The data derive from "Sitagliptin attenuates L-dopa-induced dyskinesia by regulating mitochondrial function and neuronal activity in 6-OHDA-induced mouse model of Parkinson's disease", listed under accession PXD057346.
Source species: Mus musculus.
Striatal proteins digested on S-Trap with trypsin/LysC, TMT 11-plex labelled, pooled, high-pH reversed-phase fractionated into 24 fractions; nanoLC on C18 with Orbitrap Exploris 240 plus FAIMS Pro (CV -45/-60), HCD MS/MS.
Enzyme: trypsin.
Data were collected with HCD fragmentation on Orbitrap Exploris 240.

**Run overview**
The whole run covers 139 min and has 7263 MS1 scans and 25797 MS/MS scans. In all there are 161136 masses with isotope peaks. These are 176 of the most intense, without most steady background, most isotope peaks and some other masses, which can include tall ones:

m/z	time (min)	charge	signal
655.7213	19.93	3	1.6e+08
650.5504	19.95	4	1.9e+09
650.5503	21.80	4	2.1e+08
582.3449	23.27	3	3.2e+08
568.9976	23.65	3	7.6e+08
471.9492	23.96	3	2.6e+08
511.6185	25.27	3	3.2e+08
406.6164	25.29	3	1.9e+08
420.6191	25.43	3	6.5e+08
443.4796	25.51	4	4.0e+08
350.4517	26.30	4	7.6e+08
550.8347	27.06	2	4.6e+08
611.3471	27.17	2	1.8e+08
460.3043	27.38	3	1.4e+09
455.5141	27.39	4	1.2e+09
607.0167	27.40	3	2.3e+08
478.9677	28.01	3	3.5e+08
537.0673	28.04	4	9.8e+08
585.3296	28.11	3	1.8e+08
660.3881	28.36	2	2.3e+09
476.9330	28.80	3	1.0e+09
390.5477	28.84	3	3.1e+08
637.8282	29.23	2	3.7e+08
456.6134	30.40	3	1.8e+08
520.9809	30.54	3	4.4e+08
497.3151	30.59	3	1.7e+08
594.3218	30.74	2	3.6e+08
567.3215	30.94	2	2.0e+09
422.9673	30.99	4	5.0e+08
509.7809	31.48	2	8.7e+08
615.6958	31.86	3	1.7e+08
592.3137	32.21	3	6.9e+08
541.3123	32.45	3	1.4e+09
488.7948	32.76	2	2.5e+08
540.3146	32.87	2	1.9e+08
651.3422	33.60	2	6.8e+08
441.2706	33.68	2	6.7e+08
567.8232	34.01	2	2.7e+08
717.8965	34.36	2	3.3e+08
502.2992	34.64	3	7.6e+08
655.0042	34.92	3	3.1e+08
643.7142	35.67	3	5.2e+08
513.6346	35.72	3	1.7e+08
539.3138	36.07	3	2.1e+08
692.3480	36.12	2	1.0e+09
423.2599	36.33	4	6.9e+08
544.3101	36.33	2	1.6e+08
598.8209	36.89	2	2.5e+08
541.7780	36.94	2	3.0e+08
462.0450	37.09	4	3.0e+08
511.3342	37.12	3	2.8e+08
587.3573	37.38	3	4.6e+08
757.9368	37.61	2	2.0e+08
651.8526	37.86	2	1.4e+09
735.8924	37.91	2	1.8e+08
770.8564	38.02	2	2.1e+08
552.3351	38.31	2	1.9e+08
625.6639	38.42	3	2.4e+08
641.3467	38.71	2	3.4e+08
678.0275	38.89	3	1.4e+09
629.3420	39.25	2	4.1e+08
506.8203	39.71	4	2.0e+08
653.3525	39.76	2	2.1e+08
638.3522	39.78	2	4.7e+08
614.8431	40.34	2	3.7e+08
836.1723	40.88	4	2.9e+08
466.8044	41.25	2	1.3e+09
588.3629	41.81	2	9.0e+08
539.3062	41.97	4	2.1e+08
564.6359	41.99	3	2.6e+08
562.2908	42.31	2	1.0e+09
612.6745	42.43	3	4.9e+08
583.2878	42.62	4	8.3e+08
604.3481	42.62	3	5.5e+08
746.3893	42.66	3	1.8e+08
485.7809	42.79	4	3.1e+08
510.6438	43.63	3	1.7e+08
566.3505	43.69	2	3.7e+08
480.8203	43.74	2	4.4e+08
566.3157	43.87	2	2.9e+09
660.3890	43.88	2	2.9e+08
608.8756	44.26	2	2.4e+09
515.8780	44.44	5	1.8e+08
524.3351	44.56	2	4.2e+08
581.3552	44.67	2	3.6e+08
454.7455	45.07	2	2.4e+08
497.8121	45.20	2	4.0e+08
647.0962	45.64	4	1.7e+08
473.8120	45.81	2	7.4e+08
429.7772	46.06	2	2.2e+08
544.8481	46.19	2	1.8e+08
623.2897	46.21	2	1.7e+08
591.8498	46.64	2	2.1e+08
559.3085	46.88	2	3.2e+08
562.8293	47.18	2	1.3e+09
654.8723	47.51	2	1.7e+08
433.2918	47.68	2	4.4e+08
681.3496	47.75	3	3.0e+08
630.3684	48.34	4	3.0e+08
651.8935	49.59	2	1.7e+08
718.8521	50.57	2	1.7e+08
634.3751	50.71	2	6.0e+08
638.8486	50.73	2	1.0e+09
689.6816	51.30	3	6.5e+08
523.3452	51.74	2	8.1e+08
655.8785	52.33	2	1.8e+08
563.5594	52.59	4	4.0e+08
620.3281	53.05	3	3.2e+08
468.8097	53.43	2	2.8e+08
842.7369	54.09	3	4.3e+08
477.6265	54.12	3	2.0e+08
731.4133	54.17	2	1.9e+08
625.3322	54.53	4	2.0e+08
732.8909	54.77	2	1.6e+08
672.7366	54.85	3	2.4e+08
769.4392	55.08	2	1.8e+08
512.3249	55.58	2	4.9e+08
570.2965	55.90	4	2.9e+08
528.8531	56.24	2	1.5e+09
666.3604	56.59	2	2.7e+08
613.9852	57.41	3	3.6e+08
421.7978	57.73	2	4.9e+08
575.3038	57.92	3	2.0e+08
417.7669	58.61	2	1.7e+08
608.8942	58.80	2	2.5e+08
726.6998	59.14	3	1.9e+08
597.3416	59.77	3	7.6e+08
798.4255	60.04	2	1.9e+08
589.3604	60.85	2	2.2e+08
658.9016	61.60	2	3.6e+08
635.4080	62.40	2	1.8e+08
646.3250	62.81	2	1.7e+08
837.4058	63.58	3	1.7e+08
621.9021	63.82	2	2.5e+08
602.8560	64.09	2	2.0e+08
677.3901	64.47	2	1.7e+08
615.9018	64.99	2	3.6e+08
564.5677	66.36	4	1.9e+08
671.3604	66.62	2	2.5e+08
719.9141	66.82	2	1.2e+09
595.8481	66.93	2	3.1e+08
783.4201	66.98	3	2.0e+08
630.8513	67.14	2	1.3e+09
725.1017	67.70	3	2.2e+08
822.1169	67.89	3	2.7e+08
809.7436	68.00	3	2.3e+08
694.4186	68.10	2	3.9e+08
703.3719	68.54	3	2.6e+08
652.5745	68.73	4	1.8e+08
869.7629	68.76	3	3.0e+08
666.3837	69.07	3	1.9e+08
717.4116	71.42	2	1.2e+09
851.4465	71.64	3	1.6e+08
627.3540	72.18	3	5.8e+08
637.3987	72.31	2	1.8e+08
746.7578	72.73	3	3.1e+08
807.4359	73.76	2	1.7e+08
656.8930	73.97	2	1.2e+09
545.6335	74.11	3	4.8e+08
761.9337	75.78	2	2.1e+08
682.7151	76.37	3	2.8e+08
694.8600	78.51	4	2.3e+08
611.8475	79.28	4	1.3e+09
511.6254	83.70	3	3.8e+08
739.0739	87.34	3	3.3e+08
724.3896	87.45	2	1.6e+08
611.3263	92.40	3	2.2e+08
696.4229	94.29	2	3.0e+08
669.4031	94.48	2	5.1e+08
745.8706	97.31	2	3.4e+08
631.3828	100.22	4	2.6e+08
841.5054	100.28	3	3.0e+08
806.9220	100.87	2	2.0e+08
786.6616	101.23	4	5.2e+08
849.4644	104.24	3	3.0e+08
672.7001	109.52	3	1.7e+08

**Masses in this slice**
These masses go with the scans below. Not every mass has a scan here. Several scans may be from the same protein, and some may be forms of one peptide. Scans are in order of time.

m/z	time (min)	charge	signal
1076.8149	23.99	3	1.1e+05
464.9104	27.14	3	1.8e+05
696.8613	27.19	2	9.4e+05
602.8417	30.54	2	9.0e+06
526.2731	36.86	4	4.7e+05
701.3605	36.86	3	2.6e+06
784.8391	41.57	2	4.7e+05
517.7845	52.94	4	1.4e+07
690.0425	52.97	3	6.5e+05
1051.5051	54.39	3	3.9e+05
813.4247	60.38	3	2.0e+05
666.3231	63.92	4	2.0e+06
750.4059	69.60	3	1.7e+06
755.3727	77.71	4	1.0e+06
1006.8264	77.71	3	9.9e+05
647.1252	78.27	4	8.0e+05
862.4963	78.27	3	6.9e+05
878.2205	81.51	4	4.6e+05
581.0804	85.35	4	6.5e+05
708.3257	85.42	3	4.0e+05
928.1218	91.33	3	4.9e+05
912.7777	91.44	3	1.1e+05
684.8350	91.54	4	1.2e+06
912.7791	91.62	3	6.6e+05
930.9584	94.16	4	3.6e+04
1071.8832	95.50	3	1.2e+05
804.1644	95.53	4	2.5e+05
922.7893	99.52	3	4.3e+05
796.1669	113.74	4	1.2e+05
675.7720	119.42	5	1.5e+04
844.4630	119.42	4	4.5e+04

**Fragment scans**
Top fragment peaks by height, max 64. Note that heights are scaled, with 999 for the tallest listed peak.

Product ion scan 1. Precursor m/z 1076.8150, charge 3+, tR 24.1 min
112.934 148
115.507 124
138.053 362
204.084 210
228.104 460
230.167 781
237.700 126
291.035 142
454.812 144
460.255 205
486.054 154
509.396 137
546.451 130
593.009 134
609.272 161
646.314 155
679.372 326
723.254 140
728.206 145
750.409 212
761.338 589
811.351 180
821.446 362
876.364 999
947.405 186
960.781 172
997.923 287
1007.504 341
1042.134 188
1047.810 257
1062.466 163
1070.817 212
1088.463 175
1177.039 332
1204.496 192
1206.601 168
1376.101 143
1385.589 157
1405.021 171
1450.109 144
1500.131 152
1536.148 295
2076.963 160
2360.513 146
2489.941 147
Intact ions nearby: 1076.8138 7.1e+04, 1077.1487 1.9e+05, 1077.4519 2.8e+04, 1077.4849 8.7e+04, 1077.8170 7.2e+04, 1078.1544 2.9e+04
Candidate: [TMT6plex]-TEGEDDGQRSSTEQSGEAQGEAAK[TMT6plex]SES (90%)
Fragment assignments: b6 876.364; cleaved tag 230.167; b5 761.338; y6 821.446; y8 1007.504; y21²⁺ 1177.039; y4 679.372; y18-NH3²⁺ 997.923; precursor-H2O³⁺ 1070.817; y5 750.409; b2 460.255; b21²⁺ 1204.496; b16²⁺ 947.405; b13²⁺ 811.351; y10 1206.601; b9²⁺ 609.272; b4 646.314; y25-H2O²⁺ 1376.101

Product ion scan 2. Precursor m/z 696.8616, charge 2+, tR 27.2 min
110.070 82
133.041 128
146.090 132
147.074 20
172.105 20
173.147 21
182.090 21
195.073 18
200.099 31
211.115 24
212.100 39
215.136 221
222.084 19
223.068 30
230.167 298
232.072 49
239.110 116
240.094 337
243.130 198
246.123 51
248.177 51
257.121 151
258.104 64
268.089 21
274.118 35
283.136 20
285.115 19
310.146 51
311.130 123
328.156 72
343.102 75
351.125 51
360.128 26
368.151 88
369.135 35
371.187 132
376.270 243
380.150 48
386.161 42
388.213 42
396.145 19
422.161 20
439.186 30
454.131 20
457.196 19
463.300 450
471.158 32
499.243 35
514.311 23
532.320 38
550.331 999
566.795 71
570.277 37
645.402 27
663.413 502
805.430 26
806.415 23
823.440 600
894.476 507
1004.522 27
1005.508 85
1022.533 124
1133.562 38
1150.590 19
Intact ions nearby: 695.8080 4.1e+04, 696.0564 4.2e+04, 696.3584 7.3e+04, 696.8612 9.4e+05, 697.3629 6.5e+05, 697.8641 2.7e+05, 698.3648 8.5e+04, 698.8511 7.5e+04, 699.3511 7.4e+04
Candidate: LEQQAC[Carbamidomethyl]LSSK[TMT6plex] (99%)
Fragment assignments: y3 550.331; y5 823.440; y6 894.476; y4 663.413; y2 463.300; internal-EQ-H2O 240.094; cleaved tag 230.167; y1 376.270; a2 215.136; b2 243.130; internal-QQ 257.121; b3 371.187; Imm-C(cam) 133.041; y7 1022.533; internal-EQQ-H2O 368.151; y7-NH3 1005.508; internal-QQA 328.156; y8-H2O²⁺ 566.795; internal-EQ 258.104; internal-C[Carbamidomethyl]L-CO 246.123; internal-AC[Carbamidomethyl] 232.072; internal-EQQ 386.161; y8-NH3 1133.562; y3-H2O 532.320; b5 570.277; internal-C[Carbamidomethyl]L 274.118; b4 499.243; internal-QA 200.099; y7-H2O 1004.522; y4-H2O 645.402; y5-H2O 805.430; internal-QAC[Carbamidomethyl] 360.128; y5-NH3 806.415; internal-QA-CO 172.105; y8 1150.590; internal-EQQA 457.196

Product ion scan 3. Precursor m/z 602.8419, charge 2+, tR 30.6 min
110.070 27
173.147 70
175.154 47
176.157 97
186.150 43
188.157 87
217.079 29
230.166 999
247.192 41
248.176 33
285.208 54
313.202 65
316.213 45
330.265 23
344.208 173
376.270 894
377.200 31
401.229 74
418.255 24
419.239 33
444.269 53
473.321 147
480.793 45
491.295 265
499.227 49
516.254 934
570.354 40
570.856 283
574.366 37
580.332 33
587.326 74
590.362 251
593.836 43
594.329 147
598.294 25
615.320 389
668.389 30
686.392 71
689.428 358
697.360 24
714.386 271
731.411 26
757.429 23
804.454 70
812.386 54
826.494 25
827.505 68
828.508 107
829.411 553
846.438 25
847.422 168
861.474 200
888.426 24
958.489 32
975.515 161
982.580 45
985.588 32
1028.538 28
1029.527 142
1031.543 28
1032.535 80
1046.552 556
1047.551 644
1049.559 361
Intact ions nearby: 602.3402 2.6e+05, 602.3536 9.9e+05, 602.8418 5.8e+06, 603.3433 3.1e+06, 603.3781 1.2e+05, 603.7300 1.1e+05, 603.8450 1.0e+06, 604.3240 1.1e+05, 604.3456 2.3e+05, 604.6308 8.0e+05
Candidate: [TMT6plex]-NGDVVDK[TMT6plex] (99%)
Fragment assignments: cleaved tag 230.166; b3 516.254; y1 376.270; b6 829.411; b4 615.320; y4 689.428; b5 714.386; y2 491.295; y3 590.362; y6 861.474; b1 344.208; precursor-NH3²⁺ 594.329; a4 587.326; b2 401.229; a5 686.392; y5 804.454; b6-NH3 812.386; b3-NH3 499.227; a1 316.213; precursor-H2O²⁺ 593.836; b4-NH3 598.294; b5-NH3 697.360

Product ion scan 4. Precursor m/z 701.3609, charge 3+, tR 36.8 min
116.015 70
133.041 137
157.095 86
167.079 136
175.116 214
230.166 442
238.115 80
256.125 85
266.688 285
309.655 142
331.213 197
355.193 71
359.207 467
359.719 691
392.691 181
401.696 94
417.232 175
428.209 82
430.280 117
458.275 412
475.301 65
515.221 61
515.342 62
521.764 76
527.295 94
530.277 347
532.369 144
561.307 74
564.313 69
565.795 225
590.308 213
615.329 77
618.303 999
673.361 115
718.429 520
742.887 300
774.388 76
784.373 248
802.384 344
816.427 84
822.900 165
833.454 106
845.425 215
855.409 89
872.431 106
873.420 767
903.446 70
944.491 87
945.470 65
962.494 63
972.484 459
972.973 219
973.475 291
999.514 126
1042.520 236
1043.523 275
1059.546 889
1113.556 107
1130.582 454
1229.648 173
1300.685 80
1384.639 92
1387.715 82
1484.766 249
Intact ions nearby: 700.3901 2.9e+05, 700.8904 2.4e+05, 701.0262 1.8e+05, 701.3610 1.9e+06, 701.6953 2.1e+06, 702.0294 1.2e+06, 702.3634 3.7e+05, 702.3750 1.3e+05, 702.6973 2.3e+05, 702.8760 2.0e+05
Candidate: [TMT6plex]-EVC[Carbamidomethyl]PSAVAPEDGEK[TMT6plex]R (99%)
Fragment assignments: b3 618.303; y7 1059.546; b6 873.420; y4²⁺ 359.719; y4 718.429; b1 359.207; b7 972.484; y8 1130.582; cleaved tag 230.166; b2 458.275; y7²⁺ 530.277; b5 802.384; y12²⁺ 742.887; y2²⁺ 266.688; b8 1043.523; y12 1484.766; b5-H2O 784.373; y7-NH3 1042.520; y8²⁺ 565.795; a6 845.425; y1 175.116; a3 590.308; y5²⁺ 417.232; y9 1229.648; y13²⁺ 822.900; y2 532.369; Imm-C(cam) 133.041; a2 430.280; y8-NH3 1113.556; y14²⁺ 872.431; y5 833.454; b11 1384.639; b6-H2O 855.409; y6-H2O 944.491; internal-PSA 256.125; y5-NH3 816.427; y11 1387.715; y10 1300.685; internal-PSA-H2O 238.115; y9²⁺ 615.329; y7-NH3²⁺ 521.764; a5 774.388; internal-PSAV 355.193; y6-NH3 945.470; y6 962.494; y2-NH3 515.342

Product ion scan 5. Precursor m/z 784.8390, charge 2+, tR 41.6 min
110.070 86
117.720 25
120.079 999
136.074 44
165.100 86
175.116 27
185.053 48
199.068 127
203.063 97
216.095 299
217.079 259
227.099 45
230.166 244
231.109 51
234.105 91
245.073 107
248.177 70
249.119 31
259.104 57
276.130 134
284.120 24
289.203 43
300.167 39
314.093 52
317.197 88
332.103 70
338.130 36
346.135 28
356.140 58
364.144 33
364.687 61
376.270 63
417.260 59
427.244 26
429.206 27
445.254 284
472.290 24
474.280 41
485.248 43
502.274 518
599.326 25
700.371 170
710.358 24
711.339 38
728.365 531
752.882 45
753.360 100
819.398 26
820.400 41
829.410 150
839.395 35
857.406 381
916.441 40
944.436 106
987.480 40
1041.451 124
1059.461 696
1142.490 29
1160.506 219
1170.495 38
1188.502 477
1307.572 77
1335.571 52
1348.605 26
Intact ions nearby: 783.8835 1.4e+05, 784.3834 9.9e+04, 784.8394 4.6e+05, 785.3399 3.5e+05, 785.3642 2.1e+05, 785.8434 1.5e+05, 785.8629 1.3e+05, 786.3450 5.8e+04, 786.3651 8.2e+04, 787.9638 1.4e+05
Candidate: [TMT6plex]-SQGPEESDEFQS (99%)
Fragment assignments: Imm-F 120.079; b8 1059.461; b5 728.365; b3 502.274; b9 1188.502; b6 857.406; y2-H2O 216.095; b2 445.254; y2-NH3 217.079; cleaved tag 230.166; a9 1160.506; a5 700.371; a6 829.410; internal-FQ 276.130; b8-H2O 1041.451; internal-DE 245.073; b7 944.436; internal-SD 203.063; y2 234.105; b1 317.197; a10 1307.572; internal-ESD 332.103; a2 417.260; internal-PEE 356.140; internal-ESD-H2O 314.093; b10 1335.571; internal-SD-H2O 185.053; internal-PE 227.099; b3-NH3 485.248; a1 289.203; a3 474.280; a7 916.441; b5-NH3 711.339; b9-H2O 1170.495; internal-PEE-H2O 338.130; b6-H2O 839.395; y3-NH3 364.144; b2-H2O 427.244; b4 599.326; b5-H2O 710.358; internal-GPE 284.120

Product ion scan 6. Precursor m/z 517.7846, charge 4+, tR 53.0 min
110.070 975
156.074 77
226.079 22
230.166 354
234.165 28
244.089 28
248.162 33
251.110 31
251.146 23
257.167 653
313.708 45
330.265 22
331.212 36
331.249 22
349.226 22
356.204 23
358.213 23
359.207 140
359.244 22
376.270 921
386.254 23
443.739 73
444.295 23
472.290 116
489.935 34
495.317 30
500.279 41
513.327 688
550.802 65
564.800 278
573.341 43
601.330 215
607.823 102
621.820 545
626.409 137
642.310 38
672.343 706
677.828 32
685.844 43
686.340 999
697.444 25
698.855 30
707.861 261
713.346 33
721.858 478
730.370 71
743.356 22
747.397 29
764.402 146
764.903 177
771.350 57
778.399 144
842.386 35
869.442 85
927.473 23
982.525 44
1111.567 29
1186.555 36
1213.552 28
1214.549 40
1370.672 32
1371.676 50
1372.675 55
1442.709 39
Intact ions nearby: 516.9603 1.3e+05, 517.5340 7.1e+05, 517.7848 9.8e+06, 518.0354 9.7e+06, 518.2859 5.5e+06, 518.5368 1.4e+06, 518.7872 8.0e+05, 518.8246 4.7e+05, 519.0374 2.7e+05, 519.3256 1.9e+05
Candidate: [TMT6plex]-ELEERLENEALHK[TMT6plex] (99%)
Fragment assignments: b9²⁺ 686.340; Imm-H 110.070; y1 376.270; y2 513.327; y2²⁺ 257.167; b8²⁺ 621.820; b10²⁺ 721.858; cleaved tag 230.166; b7²⁺ 564.800; b3 601.330; b11²⁺ 778.399; b1 359.207; y3 626.409; b2 472.290; b5-NH3 869.442; b5²⁺ 443.739; b4 730.370; b9 13C 1372.675; b9 1371.676; y3²⁺ 313.708; b6-NH3 982.525; a3 573.341; b6²⁺ 500.279; b10 1442.709; a1 331.212; y10³⁺ 489.935; b10-NH3²⁺ 713.346; b9-NH3²⁺ 677.828; y2-H2O 495.317; b7-NH3 1111.567; internal-EN 244.089; y4 697.444; a2 444.295; internal-LH 251.146; y4²⁺ 349.226; internal-EN-H2O 226.079; y1-NH3 359.244

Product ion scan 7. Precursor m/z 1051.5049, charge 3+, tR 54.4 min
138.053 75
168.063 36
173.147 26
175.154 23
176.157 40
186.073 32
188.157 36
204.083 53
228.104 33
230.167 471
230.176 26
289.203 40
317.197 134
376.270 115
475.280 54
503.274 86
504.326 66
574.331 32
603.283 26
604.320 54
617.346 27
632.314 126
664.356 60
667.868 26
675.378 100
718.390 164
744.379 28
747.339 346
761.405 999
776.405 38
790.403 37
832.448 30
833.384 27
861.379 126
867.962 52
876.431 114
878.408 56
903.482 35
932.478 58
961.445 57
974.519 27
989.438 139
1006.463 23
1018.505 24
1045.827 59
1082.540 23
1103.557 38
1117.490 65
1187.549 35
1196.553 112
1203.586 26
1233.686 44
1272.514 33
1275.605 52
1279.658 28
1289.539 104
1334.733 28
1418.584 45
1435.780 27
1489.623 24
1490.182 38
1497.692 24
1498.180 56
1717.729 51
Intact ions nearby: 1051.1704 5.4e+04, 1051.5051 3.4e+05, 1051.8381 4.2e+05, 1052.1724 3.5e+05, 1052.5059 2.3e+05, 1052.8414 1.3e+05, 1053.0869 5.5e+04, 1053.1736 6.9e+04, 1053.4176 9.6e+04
Candidate: [TMT6plex]-SWEDNQQGDEALDTTK[TMT6plex]DPC[Carbamidomethyl]QK[TMT6plex] (99%)
Fragment assignments: y4 761.405; cleaved tag 230.167; b4 747.339; y8²⁺ 718.390; b6 989.438; b1 317.197; b3 632.314; b5 861.379; y1 376.270; y5 876.431; b17²⁺ 1196.553; b9 1289.539; internal-DTTK[TMT6plex] 675.378; b2 503.274; y2 504.326; b7 1117.490; y3 664.356; precursor-NH3³⁺ 1045.827; y12²⁺ 932.478; a6 961.445; a2 475.280; a3 604.320; y11²⁺ 867.962; b13 1717.729; b10 1418.584; y6 1233.686; a1 289.203; b17-H2O²⁺ 1187.549; b9-NH3 1272.514; internal-TK[TMT6plex]D 574.331; y10²⁺ 832.448; y7 1334.733; y4-NH3 744.379; a5 833.384; y8 1435.780; y6²⁺ 617.346; y7²⁺ 667.868; y17²⁺ 1203.586; y14²⁺ 1018.505; b11 1489.623; y15²⁺ 1082.540

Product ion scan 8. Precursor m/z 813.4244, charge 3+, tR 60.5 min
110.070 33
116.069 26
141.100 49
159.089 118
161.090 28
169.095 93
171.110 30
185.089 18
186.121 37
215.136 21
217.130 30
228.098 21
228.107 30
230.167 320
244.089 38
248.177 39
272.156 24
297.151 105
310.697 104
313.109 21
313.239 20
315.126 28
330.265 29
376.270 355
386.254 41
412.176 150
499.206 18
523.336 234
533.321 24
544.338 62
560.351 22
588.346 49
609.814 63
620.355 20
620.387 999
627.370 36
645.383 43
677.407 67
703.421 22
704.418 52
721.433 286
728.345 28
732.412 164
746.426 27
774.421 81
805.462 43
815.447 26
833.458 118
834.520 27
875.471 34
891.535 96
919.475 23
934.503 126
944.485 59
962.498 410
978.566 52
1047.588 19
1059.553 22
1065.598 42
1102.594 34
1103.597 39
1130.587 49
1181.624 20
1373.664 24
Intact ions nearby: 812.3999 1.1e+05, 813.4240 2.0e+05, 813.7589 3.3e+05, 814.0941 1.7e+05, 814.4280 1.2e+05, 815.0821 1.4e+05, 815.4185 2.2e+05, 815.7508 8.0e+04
Candidate: STWK[TMT6plex]TEPAQDSSGLTPFK[TMT6plex] (99%)
Fragment assignments: y3 620.387; b6 962.498; y1 376.270; cleaved tag 230.167; y4 721.433; y2 523.336; b4 732.412; internal-PAQD 412.176; a6 934.503; b5 833.458; Imm-W 159.089; internal-PAQ 297.151; y3²⁺ 310.697; y6 891.535; internal-PA 169.095; internal-WK[TMT6plex]TE 774.421; internal-WK[TMT6plex] 544.338; b6-H2O 944.485; y7 978.566; a4 704.418; internal-PA-CO 141.100; b8 1130.587; internal-K[TMT6plex]TE 588.346; a5 805.462; internal-TWK[TMT6plex] 645.383; y8 1065.598; a8 13C 1103.597; internal-QD 244.089; internal-TWK[TMT6plex]-H2O 627.370; a8 1102.594; internal-GL 171.110; a2 161.090; internal-AQD 315.126; internal-TWK[TMT6plex]T 746.426; y5 834.520; b5-H2O 815.447; internal-GLT 272.156; b10 1373.664; y4-H2O 703.421; b7 1059.553; internal-LT 215.136; y8-H2O 1047.588; internal-PAQDS 499.206

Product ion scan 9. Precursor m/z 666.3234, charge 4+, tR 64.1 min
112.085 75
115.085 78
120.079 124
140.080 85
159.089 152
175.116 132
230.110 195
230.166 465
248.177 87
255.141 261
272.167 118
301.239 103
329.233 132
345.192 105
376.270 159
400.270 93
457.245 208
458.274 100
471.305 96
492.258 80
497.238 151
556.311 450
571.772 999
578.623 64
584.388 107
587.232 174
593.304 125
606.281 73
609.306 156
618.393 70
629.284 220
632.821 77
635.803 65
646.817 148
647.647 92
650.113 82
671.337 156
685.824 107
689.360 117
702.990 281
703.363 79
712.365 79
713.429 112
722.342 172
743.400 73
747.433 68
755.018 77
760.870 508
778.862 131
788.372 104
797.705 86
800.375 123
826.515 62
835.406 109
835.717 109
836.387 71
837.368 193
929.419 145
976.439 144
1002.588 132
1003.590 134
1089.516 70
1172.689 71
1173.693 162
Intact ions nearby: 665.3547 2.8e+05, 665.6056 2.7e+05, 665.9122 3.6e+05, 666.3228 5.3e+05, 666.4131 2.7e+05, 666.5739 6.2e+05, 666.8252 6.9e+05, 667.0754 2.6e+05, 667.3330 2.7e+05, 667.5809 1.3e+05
Candidate: [TMT6plex]-DFTEDRIWLN[Deamidated]GREEDVGQPR (99%)
Fragment assignments: y10²⁺ 571.772; b10²⁺ 760.870; cleaved tag 230.166; y5 556.311; b15³⁺ 702.990; y2-NH3 255.141; y11²⁺ 629.284; y4 457.245; b5 837.368; b4 722.342; y6 671.337; y15³⁺ 609.306; Imm-W 159.089; b6²⁺ 497.238; b8²⁺ 646.817; y8 929.419; b6-NH3 976.439; y1 175.116; y13²⁺ 778.862; b3 593.304; Imm-F 120.079; y7 800.375; y2 272.167; y14²⁺ 835.406; y12²⁺ 685.824; b1 345.192; y16³⁺ 647.647; b18³⁺ 797.705; b2 492.258; b9²⁺ 703.363; b17³⁺ 755.018; Imm-R-NH3 112.085; b7-NH3 1089.516; b12³⁺ 578.623

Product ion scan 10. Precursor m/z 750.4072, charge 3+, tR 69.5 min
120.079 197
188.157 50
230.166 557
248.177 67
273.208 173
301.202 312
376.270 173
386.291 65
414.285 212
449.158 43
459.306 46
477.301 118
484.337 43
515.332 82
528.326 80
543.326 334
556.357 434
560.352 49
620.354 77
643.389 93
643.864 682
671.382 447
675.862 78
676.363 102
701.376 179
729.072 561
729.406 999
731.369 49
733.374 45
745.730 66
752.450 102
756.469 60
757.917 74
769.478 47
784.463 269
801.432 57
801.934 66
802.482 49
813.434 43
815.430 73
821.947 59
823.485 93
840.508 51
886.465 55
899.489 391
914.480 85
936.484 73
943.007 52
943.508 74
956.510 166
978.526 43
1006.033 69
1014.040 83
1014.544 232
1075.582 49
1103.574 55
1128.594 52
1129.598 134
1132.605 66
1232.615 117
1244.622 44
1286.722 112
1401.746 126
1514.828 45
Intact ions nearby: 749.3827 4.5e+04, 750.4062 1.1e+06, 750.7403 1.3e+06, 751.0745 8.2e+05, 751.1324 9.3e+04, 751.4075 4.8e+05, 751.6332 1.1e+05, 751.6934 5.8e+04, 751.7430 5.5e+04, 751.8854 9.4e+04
Candidate: [TMT6plex]-ALEQLN[Deamidated]GFELAGRPM[Oxidation]K[TMT6plex] (98%)
Fragment assignments: precursor-CH4SO³⁺ 13C 729.406; y10-CH4SO²⁺ 643.864; precursor-CH4SO³⁺ 729.072; cleaved tag 230.166; b4 671.382; y3-CH4SO 556.357; b6 899.489; b3 543.326; b1 301.202; b5 784.463; b2 414.285; Imm-F 120.079; y11-CH4SO²⁺ 701.376; a1 273.208; y1 376.270; b7 956.510; y8-NH3 1129.598; y11-CH4SO 1401.746; b9 1232.615; y10-CH4SO 1286.722; y10²⁺ 13C 676.363; a4 643.389; a3 515.332; y10²⁺ 675.862; y3 620.354; b13²⁺ 815.430; a2 386.291; a5 756.469; b8 1103.574; y6-CH4SO 840.508; a8 1075.582; y5-CH4SO 769.478; y2-CH4SO 459.306; y11²⁺ 733.374; y12-CH4SO 1514.828; internal-N[Deamidated]GFE 449.158

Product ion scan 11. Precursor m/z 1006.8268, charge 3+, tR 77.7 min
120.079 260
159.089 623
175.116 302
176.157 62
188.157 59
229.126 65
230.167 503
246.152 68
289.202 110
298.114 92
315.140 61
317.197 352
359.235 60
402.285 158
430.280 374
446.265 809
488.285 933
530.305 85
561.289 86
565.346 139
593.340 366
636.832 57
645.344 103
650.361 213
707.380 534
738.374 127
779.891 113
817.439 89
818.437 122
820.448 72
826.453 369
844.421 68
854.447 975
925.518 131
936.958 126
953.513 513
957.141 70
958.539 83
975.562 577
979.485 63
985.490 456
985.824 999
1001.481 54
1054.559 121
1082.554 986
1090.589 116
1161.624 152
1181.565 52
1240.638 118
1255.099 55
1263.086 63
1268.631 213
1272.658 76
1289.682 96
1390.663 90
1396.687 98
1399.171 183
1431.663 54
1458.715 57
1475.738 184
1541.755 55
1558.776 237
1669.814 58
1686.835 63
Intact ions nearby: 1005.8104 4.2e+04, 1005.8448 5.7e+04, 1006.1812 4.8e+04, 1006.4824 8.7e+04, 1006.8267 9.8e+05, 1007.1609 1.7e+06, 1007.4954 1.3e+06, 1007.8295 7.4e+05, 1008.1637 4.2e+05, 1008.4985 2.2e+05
Candidate: [TMT6plex]-SLYGGFVEWQM[Oxidation]GEQADGK[TMT6plex]DSIAR (99%)
Fragment assignments: precursor-CH4SO³⁺ 13C 985.824; b8 1082.554; b6 854.447; y7²⁺ 488.285; y4 446.265; Imm-W 159.089; y7 975.562; b5 707.380; b7 953.513; cleaved tag 230.167; precursor-CH4SO³⁺ 985.490; b2 430.280; a6 826.453; b3 593.340; b1 317.197; y1 175.116; Imm-F 120.079; y13-CH4SO 1558.776; b4 650.361; b9 1268.631; y12 1475.738; a2 402.285; y9 1161.624; a3 565.346; a7 925.518; y12²⁺ 738.374; a8 1054.559; a9 1240.638; y8 1090.589; a1 289.202; y10²⁺ 645.344; b10 1396.687; y10 1289.682; y5 561.289; internal-DGK[TMT6plex] 530.305; y7-NH3 958.539; y10-NH3 1272.658; y2 246.152; y2-NH3 229.126; y14-CH4SO 1686.835; internal-WQ 315.140; y3 359.235; y12-NH3 1458.715; y10-NH3²⁺ 636.832

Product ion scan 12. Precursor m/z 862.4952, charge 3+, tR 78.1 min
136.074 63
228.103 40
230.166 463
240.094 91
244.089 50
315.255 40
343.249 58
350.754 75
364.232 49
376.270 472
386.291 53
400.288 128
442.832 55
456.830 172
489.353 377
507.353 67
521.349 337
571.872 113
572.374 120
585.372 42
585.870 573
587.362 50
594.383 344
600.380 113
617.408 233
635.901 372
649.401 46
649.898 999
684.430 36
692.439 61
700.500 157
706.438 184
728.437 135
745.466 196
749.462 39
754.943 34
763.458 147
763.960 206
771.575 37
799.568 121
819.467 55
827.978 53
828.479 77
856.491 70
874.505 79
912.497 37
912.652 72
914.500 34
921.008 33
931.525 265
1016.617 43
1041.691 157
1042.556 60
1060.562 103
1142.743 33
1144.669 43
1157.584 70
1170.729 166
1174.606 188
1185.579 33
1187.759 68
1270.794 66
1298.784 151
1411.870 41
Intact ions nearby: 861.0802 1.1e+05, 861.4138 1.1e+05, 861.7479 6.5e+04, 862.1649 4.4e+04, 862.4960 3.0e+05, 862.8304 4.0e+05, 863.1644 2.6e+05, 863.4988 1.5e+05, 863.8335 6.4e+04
Candidate: [TMT6plex]-IK[TMT6plex]VLEEQINEGEQQLK[TMT6plex] (99%)
Fragment assignments: b7²⁺ 649.898; b6²⁺ 585.870; y1 376.270; cleaved tag 230.166; y2 489.353; b5²⁺ 521.349; y6 931.525; y3 617.408; b9²⁺ 13C 763.960; y4 745.466; y8 1174.606; b8²⁺ 706.438; b4²⁺ 456.830; b6 1170.729; b2 700.500; b5 1041.691; b7 1298.784; b9²⁺ 763.458; y4-NH3 728.437; b3²⁺ 400.288; b3 799.568; y3-NH3 600.380; y7 1060.562; y5 874.505; b10²⁺ 13C 828.479; b2²⁺ 350.754; b4 912.652; y8-NH3 1157.584; b11²⁺ 856.491; a7 1270.794; y7-H2O 1042.556; b1 343.249; b10-NH3²⁺ 819.467; b10²⁺ 827.978; internal-NE 244.089; b8 1411.870; a1 315.255; b12-NH3²⁺ 912.497; a3 771.575; y6-NH3 914.500; b9-NH3²⁺ 754.943; a6 1142.743; b12²⁺ 921.008

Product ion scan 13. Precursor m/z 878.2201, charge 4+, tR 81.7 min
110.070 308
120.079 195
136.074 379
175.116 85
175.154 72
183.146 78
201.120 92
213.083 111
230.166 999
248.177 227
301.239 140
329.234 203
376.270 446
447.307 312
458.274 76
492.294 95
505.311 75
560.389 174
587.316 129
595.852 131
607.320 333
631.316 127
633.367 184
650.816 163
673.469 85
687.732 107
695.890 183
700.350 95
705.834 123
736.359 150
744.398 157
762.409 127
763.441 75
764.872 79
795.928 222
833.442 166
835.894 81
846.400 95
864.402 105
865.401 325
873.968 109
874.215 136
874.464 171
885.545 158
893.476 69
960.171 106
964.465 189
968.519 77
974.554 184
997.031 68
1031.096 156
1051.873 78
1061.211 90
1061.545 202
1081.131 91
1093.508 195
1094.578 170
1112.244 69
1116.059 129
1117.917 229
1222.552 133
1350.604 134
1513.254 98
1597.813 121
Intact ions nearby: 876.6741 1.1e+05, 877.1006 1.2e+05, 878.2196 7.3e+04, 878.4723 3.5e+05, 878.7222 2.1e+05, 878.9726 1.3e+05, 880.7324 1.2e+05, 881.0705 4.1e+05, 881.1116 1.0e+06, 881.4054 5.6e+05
Candidate: [TMT6plex]-VYDEEVEEQVLK[TMT6plex]AEAEK[TMT6plex]AEQEK[TMT6plex] (99%)
Fragment assignments: cleaved tag 230.166; y1 376.270; Imm-Y 136.074; b3 607.320; b5 865.401; y10²⁺ 795.928; b1 329.234; y21³⁺ 13C 1061.545; b7 1093.508; b6 964.465; y3 633.367; y11²⁺ 974.554; y8²⁺ 695.890; precursor-NH3⁴⁺ 13C2 874.464; y5 833.442; y4-H2O 744.398; y12²⁺ 1031.096; b4 736.359; a1 301.239; precursor-NH3⁴⁺ 13C 874.215; b9 1350.604; b8 1222.552; y6²⁺ 595.852; y4 762.409; precursor-NH3⁴⁺ 873.968; y12³⁺ 687.732; b2 492.294; y21³⁺ 1061.211; y19³⁺ 968.519; y2 505.311; y14³⁺ 763.441

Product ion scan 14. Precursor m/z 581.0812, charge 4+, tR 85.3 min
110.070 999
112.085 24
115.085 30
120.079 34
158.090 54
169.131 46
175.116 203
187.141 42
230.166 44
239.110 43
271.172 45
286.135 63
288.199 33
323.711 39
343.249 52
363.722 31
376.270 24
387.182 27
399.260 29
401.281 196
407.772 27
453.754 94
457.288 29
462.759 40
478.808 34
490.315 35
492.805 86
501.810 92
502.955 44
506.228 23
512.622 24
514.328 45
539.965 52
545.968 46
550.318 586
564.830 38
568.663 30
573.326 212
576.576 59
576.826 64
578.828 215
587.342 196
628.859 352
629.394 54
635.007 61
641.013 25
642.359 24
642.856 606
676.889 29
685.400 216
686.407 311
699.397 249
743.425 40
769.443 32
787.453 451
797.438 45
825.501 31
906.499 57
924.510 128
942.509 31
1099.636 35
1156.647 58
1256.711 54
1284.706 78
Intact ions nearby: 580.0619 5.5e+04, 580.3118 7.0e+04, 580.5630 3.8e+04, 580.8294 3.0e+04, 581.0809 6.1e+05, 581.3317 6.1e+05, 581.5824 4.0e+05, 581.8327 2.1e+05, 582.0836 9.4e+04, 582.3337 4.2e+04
Candidate: [TMT6plex]-LFRPVAADGQLHTLGDLLR (99%)
Fragment assignments: Imm-H 110.070; b10²⁺ 642.856; b8²⁺ 550.318; y7 787.453; y6 686.407; b11²⁺ 699.397; b9²⁺ 578.828; y5 573.326; y1 175.116; y3 401.281; y8 924.510; y8-H2O²⁺ 453.754; b7²⁺ 492.805; b10 1284.706; precursor-NH3⁴⁺ 576.826; internal-LGD 286.135; precursor-H2O⁴⁺ 576.576; b9 1156.647; y8-H2O 906.499; a10 1256.711; y1-NH3 158.090; b1 343.249; b13³⁺ 545.968; y2-NH3 271.172; cleaved tag 230.166; internal-HT 239.110; y8²⁺ 462.759; b3²⁺ 323.711; b8 1099.636; b2 490.315; Imm-F 120.079; y2 288.199; y7-H2O 769.443; b5-NH3 825.501; b4-NH3²⁺ 363.722; b6²⁺ 457.288; internal-TLGD 387.182; b16³⁺ 641.013; Imm-R-NH3 112.085

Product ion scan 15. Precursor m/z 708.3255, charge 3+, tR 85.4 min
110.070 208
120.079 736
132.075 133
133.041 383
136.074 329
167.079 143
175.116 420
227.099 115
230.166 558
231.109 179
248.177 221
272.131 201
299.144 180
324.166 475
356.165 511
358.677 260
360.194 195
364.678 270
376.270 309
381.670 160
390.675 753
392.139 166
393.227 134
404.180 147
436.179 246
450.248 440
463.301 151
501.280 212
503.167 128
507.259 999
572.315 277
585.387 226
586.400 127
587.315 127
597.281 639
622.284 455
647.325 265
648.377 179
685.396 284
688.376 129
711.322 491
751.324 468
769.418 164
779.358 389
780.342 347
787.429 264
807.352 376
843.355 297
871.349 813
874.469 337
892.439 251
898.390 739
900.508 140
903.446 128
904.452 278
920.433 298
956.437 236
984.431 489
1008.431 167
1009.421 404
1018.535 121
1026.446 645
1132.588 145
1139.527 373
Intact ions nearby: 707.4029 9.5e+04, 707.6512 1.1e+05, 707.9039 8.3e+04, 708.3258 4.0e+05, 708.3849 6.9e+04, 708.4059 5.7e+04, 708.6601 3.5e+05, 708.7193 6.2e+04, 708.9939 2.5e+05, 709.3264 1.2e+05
Candidate: [TMT6plex]-YGM[Oxidation]NC[Carbamidomethyl]LIQFEDFANR (99%)
Fragment assignments: y4 507.259; b5 871.349; y7 898.390; Imm-F 120.079; y8 1026.446; b3 597.281; cleaved tag 230.166; b4 711.322; b6 984.431; y6 751.324; y5 622.284; b2 450.248; y1 175.116; y8-NH3 1009.421; Imm-C(cam) 133.041; b5-CH4SO 807.352; y9 1139.527; Imm-Y 136.074; b6-CH4SO 920.433; a5 843.355; b4-CH4SO 647.325; a6 956.437; y2-NH3 272.131; y3 360.194; y8-H2O 1008.431; internal-FED 392.139; b1 393.227

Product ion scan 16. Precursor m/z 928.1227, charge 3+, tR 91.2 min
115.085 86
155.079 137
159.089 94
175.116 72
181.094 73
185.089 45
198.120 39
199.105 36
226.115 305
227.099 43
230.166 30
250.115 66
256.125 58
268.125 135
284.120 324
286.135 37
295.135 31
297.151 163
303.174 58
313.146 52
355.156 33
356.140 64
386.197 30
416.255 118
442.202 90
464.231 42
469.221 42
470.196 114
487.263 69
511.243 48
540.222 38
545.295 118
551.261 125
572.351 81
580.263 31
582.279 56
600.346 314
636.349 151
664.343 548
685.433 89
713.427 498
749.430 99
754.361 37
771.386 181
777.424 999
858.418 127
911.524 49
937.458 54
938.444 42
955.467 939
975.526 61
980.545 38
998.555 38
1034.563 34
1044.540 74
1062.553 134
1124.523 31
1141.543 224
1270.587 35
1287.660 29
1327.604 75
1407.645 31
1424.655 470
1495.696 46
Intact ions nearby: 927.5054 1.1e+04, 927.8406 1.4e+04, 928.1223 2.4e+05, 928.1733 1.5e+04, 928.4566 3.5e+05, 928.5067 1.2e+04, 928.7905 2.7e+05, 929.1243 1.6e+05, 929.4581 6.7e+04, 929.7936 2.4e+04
Candidate: [TMT6plex]-SM[Oxidation]SLIPTSPQAPGEWPSPEELGAR (99%)
Fragment assignments: b5 777.424; y9 955.467; b4 664.343; b5-CH4SO 713.427; y13 1424.655; internal-PGE 284.120; b4-CH4SO 600.346; internal-PQ 226.115; y10 1141.543; y7 771.386; internal-PQA 297.151; a4 636.349; internal-PG 155.079; internal-PTS-H2O 268.125; b8 1062.553; y8 858.418; b3 551.261; y4 416.255; y5 545.295; internal-PGEW 470.196; a5 749.430; Imm-W 159.089; y12 1327.604; b8-H2O 1044.540; internal-PT-H2O 181.094; y1 175.116; b3-CH4SO 487.263; internal-PEE 356.140; b7 975.526; y3 303.174; internal-PTSPQA 582.279; y9-H2O 937.458; internal-SPQ 313.146; b7-CH4SO 911.524; internal-PTSPQ 511.243; y14 1495.696; internal-SP 185.089; internal-PE 227.099; internal-PEEL 469.221; y9-NH3 938.444; b2 464.231; internal-PQ-CO 198.120; b8-CH4SO 998.555; internal-PSPEE 540.222; y7-NH3 754.361; internal-PTS 286.135; internal-PT 199.105; y11 1270.587; a8 1034.563; internal-APGE 355.156; y10-NH3 1124.523; internal-PQAPGE 580.263; internal-SPQ-H2O 295.135; y7²⁺ 386.197; cleaved tag 230.166; b10 1287.660

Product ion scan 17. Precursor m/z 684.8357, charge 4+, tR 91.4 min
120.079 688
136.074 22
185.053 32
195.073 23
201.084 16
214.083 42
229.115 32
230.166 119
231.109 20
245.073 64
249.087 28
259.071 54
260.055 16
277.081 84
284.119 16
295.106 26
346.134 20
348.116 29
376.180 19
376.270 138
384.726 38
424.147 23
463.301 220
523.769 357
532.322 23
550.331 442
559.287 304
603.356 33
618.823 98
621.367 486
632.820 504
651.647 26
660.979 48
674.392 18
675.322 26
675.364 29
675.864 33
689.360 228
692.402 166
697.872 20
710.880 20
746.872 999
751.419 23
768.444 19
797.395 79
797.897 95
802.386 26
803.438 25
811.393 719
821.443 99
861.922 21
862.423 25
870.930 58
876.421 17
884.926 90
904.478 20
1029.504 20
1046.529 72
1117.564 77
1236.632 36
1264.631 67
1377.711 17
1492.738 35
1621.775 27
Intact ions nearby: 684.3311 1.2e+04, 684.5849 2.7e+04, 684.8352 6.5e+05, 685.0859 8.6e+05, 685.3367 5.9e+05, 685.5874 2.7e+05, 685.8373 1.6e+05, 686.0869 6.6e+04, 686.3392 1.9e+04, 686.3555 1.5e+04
Candidate: [TMT6plex]-VRGPEYDAFLDEFM[Oxidation]EAASSK[TMT6plex] (99%)
Fragment assignments: b11²⁺ 746.872; b12²⁺ 811.393; Imm-F 120.079; b9²⁺ 632.820; y4 621.367; y3 550.331; b7²⁺ 523.769; b8²⁺ 559.287; b10²⁺ 689.360; y2 463.301; y5 692.402; y1 376.270; cleaved tag 230.166; y6 821.443; b13²⁺ 884.926; internal-M[Oxidation]E 277.081; b8 1117.564; b7 1046.529; b9 1264.631; internal-DE 245.073; internal-M[Oxidation]E-H2O 259.071; b5²⁺ 384.726; a9 1236.632; b11 1492.738; y4-H2O 603.356; internal-LD 229.115; internal-M[Oxidation]EA 348.116; internal-M[Oxidation]E-CO 249.087; b12 1621.775; internal-FM[Oxidation] 295.106; b12-H2O²⁺ 802.386; y6-H2O 803.438; internal-EFM[Oxidation] 424.147; b5-NH3 751.419; y3-H2O 532.322; Imm-Y 136.074; y7-CH4SO 904.478; b7-NH3 1029.504; internal-FLD 376.180; b5 768.444; y5-H2O 674.392; b10 1377.711; b13-NH3²⁺ 876.421; internal-EA 201.084; internal-GPE 284.119

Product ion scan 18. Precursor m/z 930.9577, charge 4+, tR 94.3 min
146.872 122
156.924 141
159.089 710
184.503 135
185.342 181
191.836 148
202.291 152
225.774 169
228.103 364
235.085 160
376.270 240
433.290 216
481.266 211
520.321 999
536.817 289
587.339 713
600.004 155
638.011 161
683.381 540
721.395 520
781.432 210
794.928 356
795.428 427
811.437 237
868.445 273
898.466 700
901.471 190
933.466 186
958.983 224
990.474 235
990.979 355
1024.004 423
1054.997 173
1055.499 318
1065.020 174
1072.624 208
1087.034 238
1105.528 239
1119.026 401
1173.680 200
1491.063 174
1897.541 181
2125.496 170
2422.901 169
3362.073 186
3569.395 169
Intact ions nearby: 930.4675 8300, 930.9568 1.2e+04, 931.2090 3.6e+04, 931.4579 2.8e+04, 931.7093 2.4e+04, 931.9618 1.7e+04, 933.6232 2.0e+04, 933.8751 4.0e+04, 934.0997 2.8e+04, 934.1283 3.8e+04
Candidate: [TMT6plex]-GLK[TMT6plex]EGETPGNFM[Oxidation]EDEQWLSSISQYSGK[TMT6plex] (99%)
Fragment assignments: y3 520.321; b7²⁺ 587.339; Imm-W 159.089; y6 898.466; y4 683.381; b10²⁺ 721.395; b11²⁺ 13C 795.428; b16²⁺ 1119.026; b11²⁺ 794.928; b14²⁺ 13C 990.979; b15²⁺ 13C 1055.499; b6²⁺ 536.817; b12²⁺ 868.445; y1 376.270; y5 811.437; b14²⁺ 990.474; y2 433.290; b6 1072.624; b7 1173.680; b15²⁺ 1054.997

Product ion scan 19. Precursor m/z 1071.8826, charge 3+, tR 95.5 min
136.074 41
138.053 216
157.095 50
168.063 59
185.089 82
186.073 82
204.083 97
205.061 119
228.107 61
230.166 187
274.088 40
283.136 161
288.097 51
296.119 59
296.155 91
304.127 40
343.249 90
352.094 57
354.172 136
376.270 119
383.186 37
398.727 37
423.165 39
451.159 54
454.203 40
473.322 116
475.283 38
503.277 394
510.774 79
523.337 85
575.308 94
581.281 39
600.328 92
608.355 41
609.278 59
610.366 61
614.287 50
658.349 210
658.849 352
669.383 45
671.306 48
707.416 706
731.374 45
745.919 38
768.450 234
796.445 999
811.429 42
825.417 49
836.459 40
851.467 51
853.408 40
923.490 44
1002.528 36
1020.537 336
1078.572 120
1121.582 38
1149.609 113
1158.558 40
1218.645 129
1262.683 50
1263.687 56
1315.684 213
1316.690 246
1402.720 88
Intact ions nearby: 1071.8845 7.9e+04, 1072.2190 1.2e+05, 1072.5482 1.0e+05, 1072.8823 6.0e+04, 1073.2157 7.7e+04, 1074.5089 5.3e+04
Candidate: [TMT6plex]-LC[Carbamidomethyl]PPVPGQALM[Oxidation]GM[Oxidation]VVSPPTPSEPSFK[TMT6plex] (99%)
Fragment assignments: b5 796.445; y4 707.416; b2 503.277; y7 1020.537; y10 13C 1316.690; a5 768.450; y10 1315.684; y10²⁺ 658.349; cleaved tag 230.166; internal-PGQ 283.136; internal-PGQA 354.172; y9 1218.645; b8 1078.572; internal-M[Oxidation]G 205.061; y1 376.270; b9 1149.609; b3 600.328; internal-PPT 296.155; b1 343.249; y11 1402.720; y2 523.337; internal-SP 185.089; y7²⁺ 510.774; y3 610.366; internal-PPTPSE 609.278; internal-M[Oxidation]GM[Oxidation] 352.094; b10 13C 1263.687; internal-M[Oxidation]GM[Oxidation]V 451.159; internal-SP-CO 157.095; b10 1262.683; internal-PGQALM[Oxidation] 614.287; y6 923.490; internal-GM[Oxidation]V 304.127; y5 836.459; internal-C[Carbamidomethyl]PPV 454.203; a2 475.283; y8 1121.582; internal-SPPT 383.186; y7-H2O 1002.528

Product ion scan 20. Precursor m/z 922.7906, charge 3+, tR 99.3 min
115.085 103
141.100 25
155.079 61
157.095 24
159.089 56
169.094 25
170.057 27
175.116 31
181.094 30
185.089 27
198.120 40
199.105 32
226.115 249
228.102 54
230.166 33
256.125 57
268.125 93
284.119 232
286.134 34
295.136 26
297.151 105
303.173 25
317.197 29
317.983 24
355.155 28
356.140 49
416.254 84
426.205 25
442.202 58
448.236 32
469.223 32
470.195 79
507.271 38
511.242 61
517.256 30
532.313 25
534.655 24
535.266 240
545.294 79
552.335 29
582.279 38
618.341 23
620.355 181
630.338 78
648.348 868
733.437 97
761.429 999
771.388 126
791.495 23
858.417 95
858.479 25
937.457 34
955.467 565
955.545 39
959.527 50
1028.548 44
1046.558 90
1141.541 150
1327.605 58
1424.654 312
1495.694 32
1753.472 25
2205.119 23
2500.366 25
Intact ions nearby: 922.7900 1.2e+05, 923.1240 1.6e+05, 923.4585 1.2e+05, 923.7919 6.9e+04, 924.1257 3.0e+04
Against scan 16, this peptide measures about 16.00 Da lighter. The peaks in common include scan 16's y5, y7, y8, y9, y10, y12, y13 and y14. Shifted by that mass: that scan's b2 to 448.236, b3 to 535.266, b4 to 648.348, b5 to 761.429, b7 to 959.527.
Candidate: [TMT6plex]-SMSLIPTSPQAPGEWPSPEELGAR (99%)
Fragment assignments: b5 761.429; b4 648.348; y9 955.467; y13 1424.654; internal-PQ 226.115; b3 535.266; internal-PGE 284.119; a4 620.355; y10 1141.541; y7 771.388; internal-PQA 297.151; a5 733.437; y8 858.417; internal-PTS-H2O 268.125; b8 1046.558; y4 416.254; internal-PGEW 470.195; y5 545.294; b4-H2O 630.338; internal-PTSPQ 511.242; internal-PG 155.079; y12 1327.605; Imm-W 159.089; b7 959.527; internal-PEE 356.140; b8-H2O 1028.548; internal-PQ-CO 198.120; internal-PTSPQA 582.279; a3 507.271; y9-H2O 937.457; internal-PTS 286.134; cleaved tag 230.166; b2 448.236; internal-PEEL 469.223; y14 1495.694; internal-PT 199.105; y1 175.116; b3-H2O 517.256; internal-PT-H2O 181.094; b1 317.197; internal-APGE 355.155; internal-SP 185.089; b6 858.479; internal-AP 169.094; y3 303.173; internal-AP-CO 141.100; internal-SP-CO 157.095

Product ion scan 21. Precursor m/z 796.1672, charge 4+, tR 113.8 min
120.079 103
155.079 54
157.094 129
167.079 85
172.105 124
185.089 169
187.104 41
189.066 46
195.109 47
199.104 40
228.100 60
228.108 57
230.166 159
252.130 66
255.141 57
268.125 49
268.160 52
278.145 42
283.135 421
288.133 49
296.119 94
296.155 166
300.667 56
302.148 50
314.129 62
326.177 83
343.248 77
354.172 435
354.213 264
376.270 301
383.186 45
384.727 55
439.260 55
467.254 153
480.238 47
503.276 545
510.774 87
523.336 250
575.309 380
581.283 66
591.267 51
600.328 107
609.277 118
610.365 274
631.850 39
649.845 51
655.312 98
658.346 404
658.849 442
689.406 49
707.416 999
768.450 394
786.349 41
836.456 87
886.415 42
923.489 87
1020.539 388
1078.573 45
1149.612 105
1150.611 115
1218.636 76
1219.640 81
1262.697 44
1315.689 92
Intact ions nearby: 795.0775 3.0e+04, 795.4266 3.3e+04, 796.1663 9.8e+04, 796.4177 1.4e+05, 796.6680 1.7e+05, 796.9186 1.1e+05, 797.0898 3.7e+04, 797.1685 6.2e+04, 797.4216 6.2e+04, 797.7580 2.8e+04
Against scan 19, this peptide measures about 31.99 Da lighter. The peaks in common include scan 19's y4, y5, y6, y7, y7²⁺, y9, y10 and y10²⁺.
Candidate: [TMT6plex]-LC[Carbamidomethyl]PPVPGQALMGMVVSPPTPSEPSFK[TMT6plex] (99%)
Fragment assignments: y4 707.416; b2 503.276; y10²⁺ 13C 658.849; internal-PGQA 354.172; internal-PGQ 283.135; y10²⁺ 658.346; y7 1020.539; y1 376.270; y3 610.365; y4²⁺ 354.213; y2 523.336; internal-SP 185.089; internal-PPT 296.155; cleaved tag 230.166; internal-PGQAL 467.254; internal-SP-CO 157.094; internal-PPTPSE 609.277; b9 13C 1150.611; b3 600.328; b9 1149.612; Imm-F 120.079; internal-PSE-H2O 296.119; y10 1315.689; y5 836.456; y6 923.489; y7²⁺ 510.774; internal-SP-H2O 167.079; y9 13C 1219.640; b1 343.248; y9 1218.636; internal-PSE 314.129; internal-PG 155.079; internal-LMG 302.148; internal-GMV 288.133; y4-H2O 689.406; internal-PPTPS 480.238; internal-PP 195.109; internal-MG 189.066; b8 1078.573; internal-SPPT 383.186; b10 1262.697; internal-PPT-H2O 278.145; internal-VS 187.104; internal-PT 199.104

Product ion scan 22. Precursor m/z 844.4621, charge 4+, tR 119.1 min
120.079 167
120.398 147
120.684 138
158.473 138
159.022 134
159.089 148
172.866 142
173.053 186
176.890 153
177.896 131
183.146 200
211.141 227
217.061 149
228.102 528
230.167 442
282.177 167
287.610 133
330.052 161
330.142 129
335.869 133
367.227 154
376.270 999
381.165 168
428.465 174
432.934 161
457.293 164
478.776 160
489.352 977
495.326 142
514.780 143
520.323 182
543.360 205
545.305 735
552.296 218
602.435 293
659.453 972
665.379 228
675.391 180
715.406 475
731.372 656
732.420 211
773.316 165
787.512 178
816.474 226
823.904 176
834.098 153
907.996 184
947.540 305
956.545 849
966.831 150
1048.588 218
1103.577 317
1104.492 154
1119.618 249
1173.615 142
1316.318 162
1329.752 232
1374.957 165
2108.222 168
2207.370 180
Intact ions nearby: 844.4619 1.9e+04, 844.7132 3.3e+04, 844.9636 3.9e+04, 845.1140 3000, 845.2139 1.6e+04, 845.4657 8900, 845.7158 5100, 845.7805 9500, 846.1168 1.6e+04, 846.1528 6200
Candidate: [TMT6plex]-LSIGDQIM[Oxidation]SIN[Deamidated]GTSLVGLPLATC[Carbamidomethyl]QGIIK[TMT6plex] (85%)
Fragment assignments: y1 376.270; y2 489.352; y4 659.453; b7 956.545; b5 715.406; cleaved tag 230.167; b8 1103.577; y6 947.540; y3 602.435; y8 1119.618; y10 1329.752; y10²⁺ 665.379; internal-LP 211.141; y7 1048.588; b3 543.360; internal-LP-CO 183.146; internal-GD 173.053; y5 787.512; internal-PLA 282.177; internal-VGLP 367.227

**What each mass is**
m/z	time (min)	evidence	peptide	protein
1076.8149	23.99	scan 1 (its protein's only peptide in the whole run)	[TMT6plex]-TEGEDDGQRSSTEQSGEAQGEAAK[TMT6plex]SES	Pkia (rests on one peptide)
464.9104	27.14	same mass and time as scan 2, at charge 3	LEQQAC[Carbamidomethyl]LSSK[TMT6plex]	Spock2
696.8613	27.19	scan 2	LEQQAC[Carbamidomethyl]LSSK[TMT6plex]	Spock2
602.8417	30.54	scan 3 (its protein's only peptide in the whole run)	[TMT6plex]-NGDVVDK[TMT6plex]	Txn2 (rests on one peptide)
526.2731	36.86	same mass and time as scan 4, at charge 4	[TMT6plex]-EVC[Carbamidomethyl]PSAVAPEDGEK[TMT6plex]R	Atg5
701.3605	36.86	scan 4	[TMT6plex]-EVC[Carbamidomethyl]PSAVAPEDGEK[TMT6plex]R	Atg5
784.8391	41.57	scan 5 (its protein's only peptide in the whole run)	[TMT6plex]-SQGPEESDEFQS	Irak1 (rests on one peptide)
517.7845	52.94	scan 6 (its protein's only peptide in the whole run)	[TMT6plex]-ELEERLENEALHK[TMT6plex]	Shtn1 (rests on one peptide)
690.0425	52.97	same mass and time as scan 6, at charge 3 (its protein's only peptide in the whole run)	[TMT6plex]-ELEERLENEALHK[TMT6plex]	Shtn1 (rests on one peptide)
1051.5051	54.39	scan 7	[TMT6plex]-SWEDNQQGDEALDTTK[TMT6plex]DPC[Carbamidomethyl]QK[TMT6plex]	Spock2
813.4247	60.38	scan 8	STWK[TMT6plex]TEPAQDSSGLTPFK[TMT6plex]	Washc2
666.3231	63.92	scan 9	[TMT6plex]-DFTEDRIWLN[Deamidated]GREEDVGQPR	Mvd
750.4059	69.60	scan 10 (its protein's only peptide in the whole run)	[TMT6plex]-ALEQLN[Deamidated]GFELAGRPM[Oxidation]K[TMT6plex]	Rbm39 (rests on one peptide)
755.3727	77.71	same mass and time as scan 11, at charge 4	[TMT6plex]-SLYGGFVEWQM[Oxidation]GEQADGK[TMT6plex]DSIAR	Mvd
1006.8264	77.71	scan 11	[TMT6plex]-SLYGGFVEWQM[Oxidation]GEQADGK[TMT6plex]DSIAR	Mvd
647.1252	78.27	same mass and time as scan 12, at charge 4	[TMT6plex]-IK[TMT6plex]VLEEQINEGEQQLK[TMT6plex]	Snx4
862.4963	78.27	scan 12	[TMT6plex]-IK[TMT6plex]VLEEQINEGEQQLK[TMT6plex]	Snx4
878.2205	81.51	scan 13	[TMT6plex]-VYDEEVEEQVLK[TMT6plex]AEAEK[TMT6plex]AEQEK[TMT6plex]	Washc2
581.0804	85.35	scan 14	[TMT6plex]-LFRPVAADGQLHTLGDLLR	Atg5
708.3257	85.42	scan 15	[TMT6plex]-YGM[Oxidation]NC[Carbamidomethyl]LIQFEDFANR	Me1
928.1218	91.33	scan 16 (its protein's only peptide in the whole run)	[TMT6plex]-SM[Oxidation]SLIPTSPQAPGEWPSPEELGAR	Samd4b (rests on one peptide)
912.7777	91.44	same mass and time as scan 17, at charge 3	[TMT6plex]-VRGPEYDAFLDEFM[Oxidation]EAASSK[TMT6plex]	Me1
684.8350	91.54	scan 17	[TMT6plex]-VRGPEYDAFLDEFM[Oxidation]EAASSK[TMT6plex]	Me1
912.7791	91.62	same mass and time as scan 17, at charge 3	[TMT6plex]-VRGPEYDAFLDEFM[Oxidation]EAASSK[TMT6plex]	Me1
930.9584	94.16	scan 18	[TMT6plex]-GLK[TMT6plex]EGETPGNFM[Oxidation]EDEQWLSSISQYSGK[TMT6plex]	Spock2
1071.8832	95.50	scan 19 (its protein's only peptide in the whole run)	[TMT6plex]-LC[Carbamidomethyl]PPVPGQALM[Oxidation]GM[Oxidation]VVSPPTPSEPSFK[TMT6plex]	Gpt (rests on one peptide)
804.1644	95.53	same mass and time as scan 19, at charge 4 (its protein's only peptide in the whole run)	[TMT6plex]-LC[Carbamidomethyl]PPVPGQALM[Oxidation]GM[Oxidation]VVSPPTPSEPSFK[TMT6plex]	Gpt (rests on one peptide)
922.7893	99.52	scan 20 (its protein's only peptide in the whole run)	[TMT6plex]-SMSLIPTSPQAPGEWPSPEELGAR	Samd4b (rests on one peptide)
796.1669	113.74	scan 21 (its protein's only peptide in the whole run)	[TMT6plex]-LC[Carbamidomethyl]PPVPGQALMGMVVSPPTPSEPSFK[TMT6plex]	Gpt (rests on one peptide)
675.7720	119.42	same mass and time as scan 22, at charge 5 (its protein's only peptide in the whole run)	[TMT6plex]-LSIGDQIM[Oxidation]SIN[Deamidated]GTSLVGLPLATC[Carbamidomethyl]QGIIK[TMT6plex]	Apba2 (rests on one peptide)
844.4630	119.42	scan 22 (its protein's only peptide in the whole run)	[TMT6plex]-LSIGDQIM[Oxidation]SIN[Deamidated]GTSLVGLPLATC[Carbamidomethyl]QGIIK[TMT6plex]	Apba2 (rests on one peptide)

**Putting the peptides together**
- Scans 2, 7 and 18: 3 peptides of Testican-2 (Spock2, Q9ER58). These scans cover residues 28-54, 72-92 and 161-170 of its 423 residues.
- Scans 4 and 14: 2 peptides of Autophagy protein 5 (Atg5, Q99J83). These scans cover residues 202-235 of its 275 residues.
- Scans 8 and 13: 2 peptides of WASH complex subunit 2 (Washc2, Q6PGL7). These scans cover residues 98-119 and 924-941 of its 1334 residues.
- Scans 9 and 11: 2 peptides of Diphosphomevalonate decarboxylase (Mvd, Q99JF5). These scans cover residues 60-79 and 163-185 of its 401 residues.
- Scans 15 and 17: 2 peptides of NADP-dependent malic enzyme (Me1, P06801). These scans cover residues 216-250 of its 572 residues.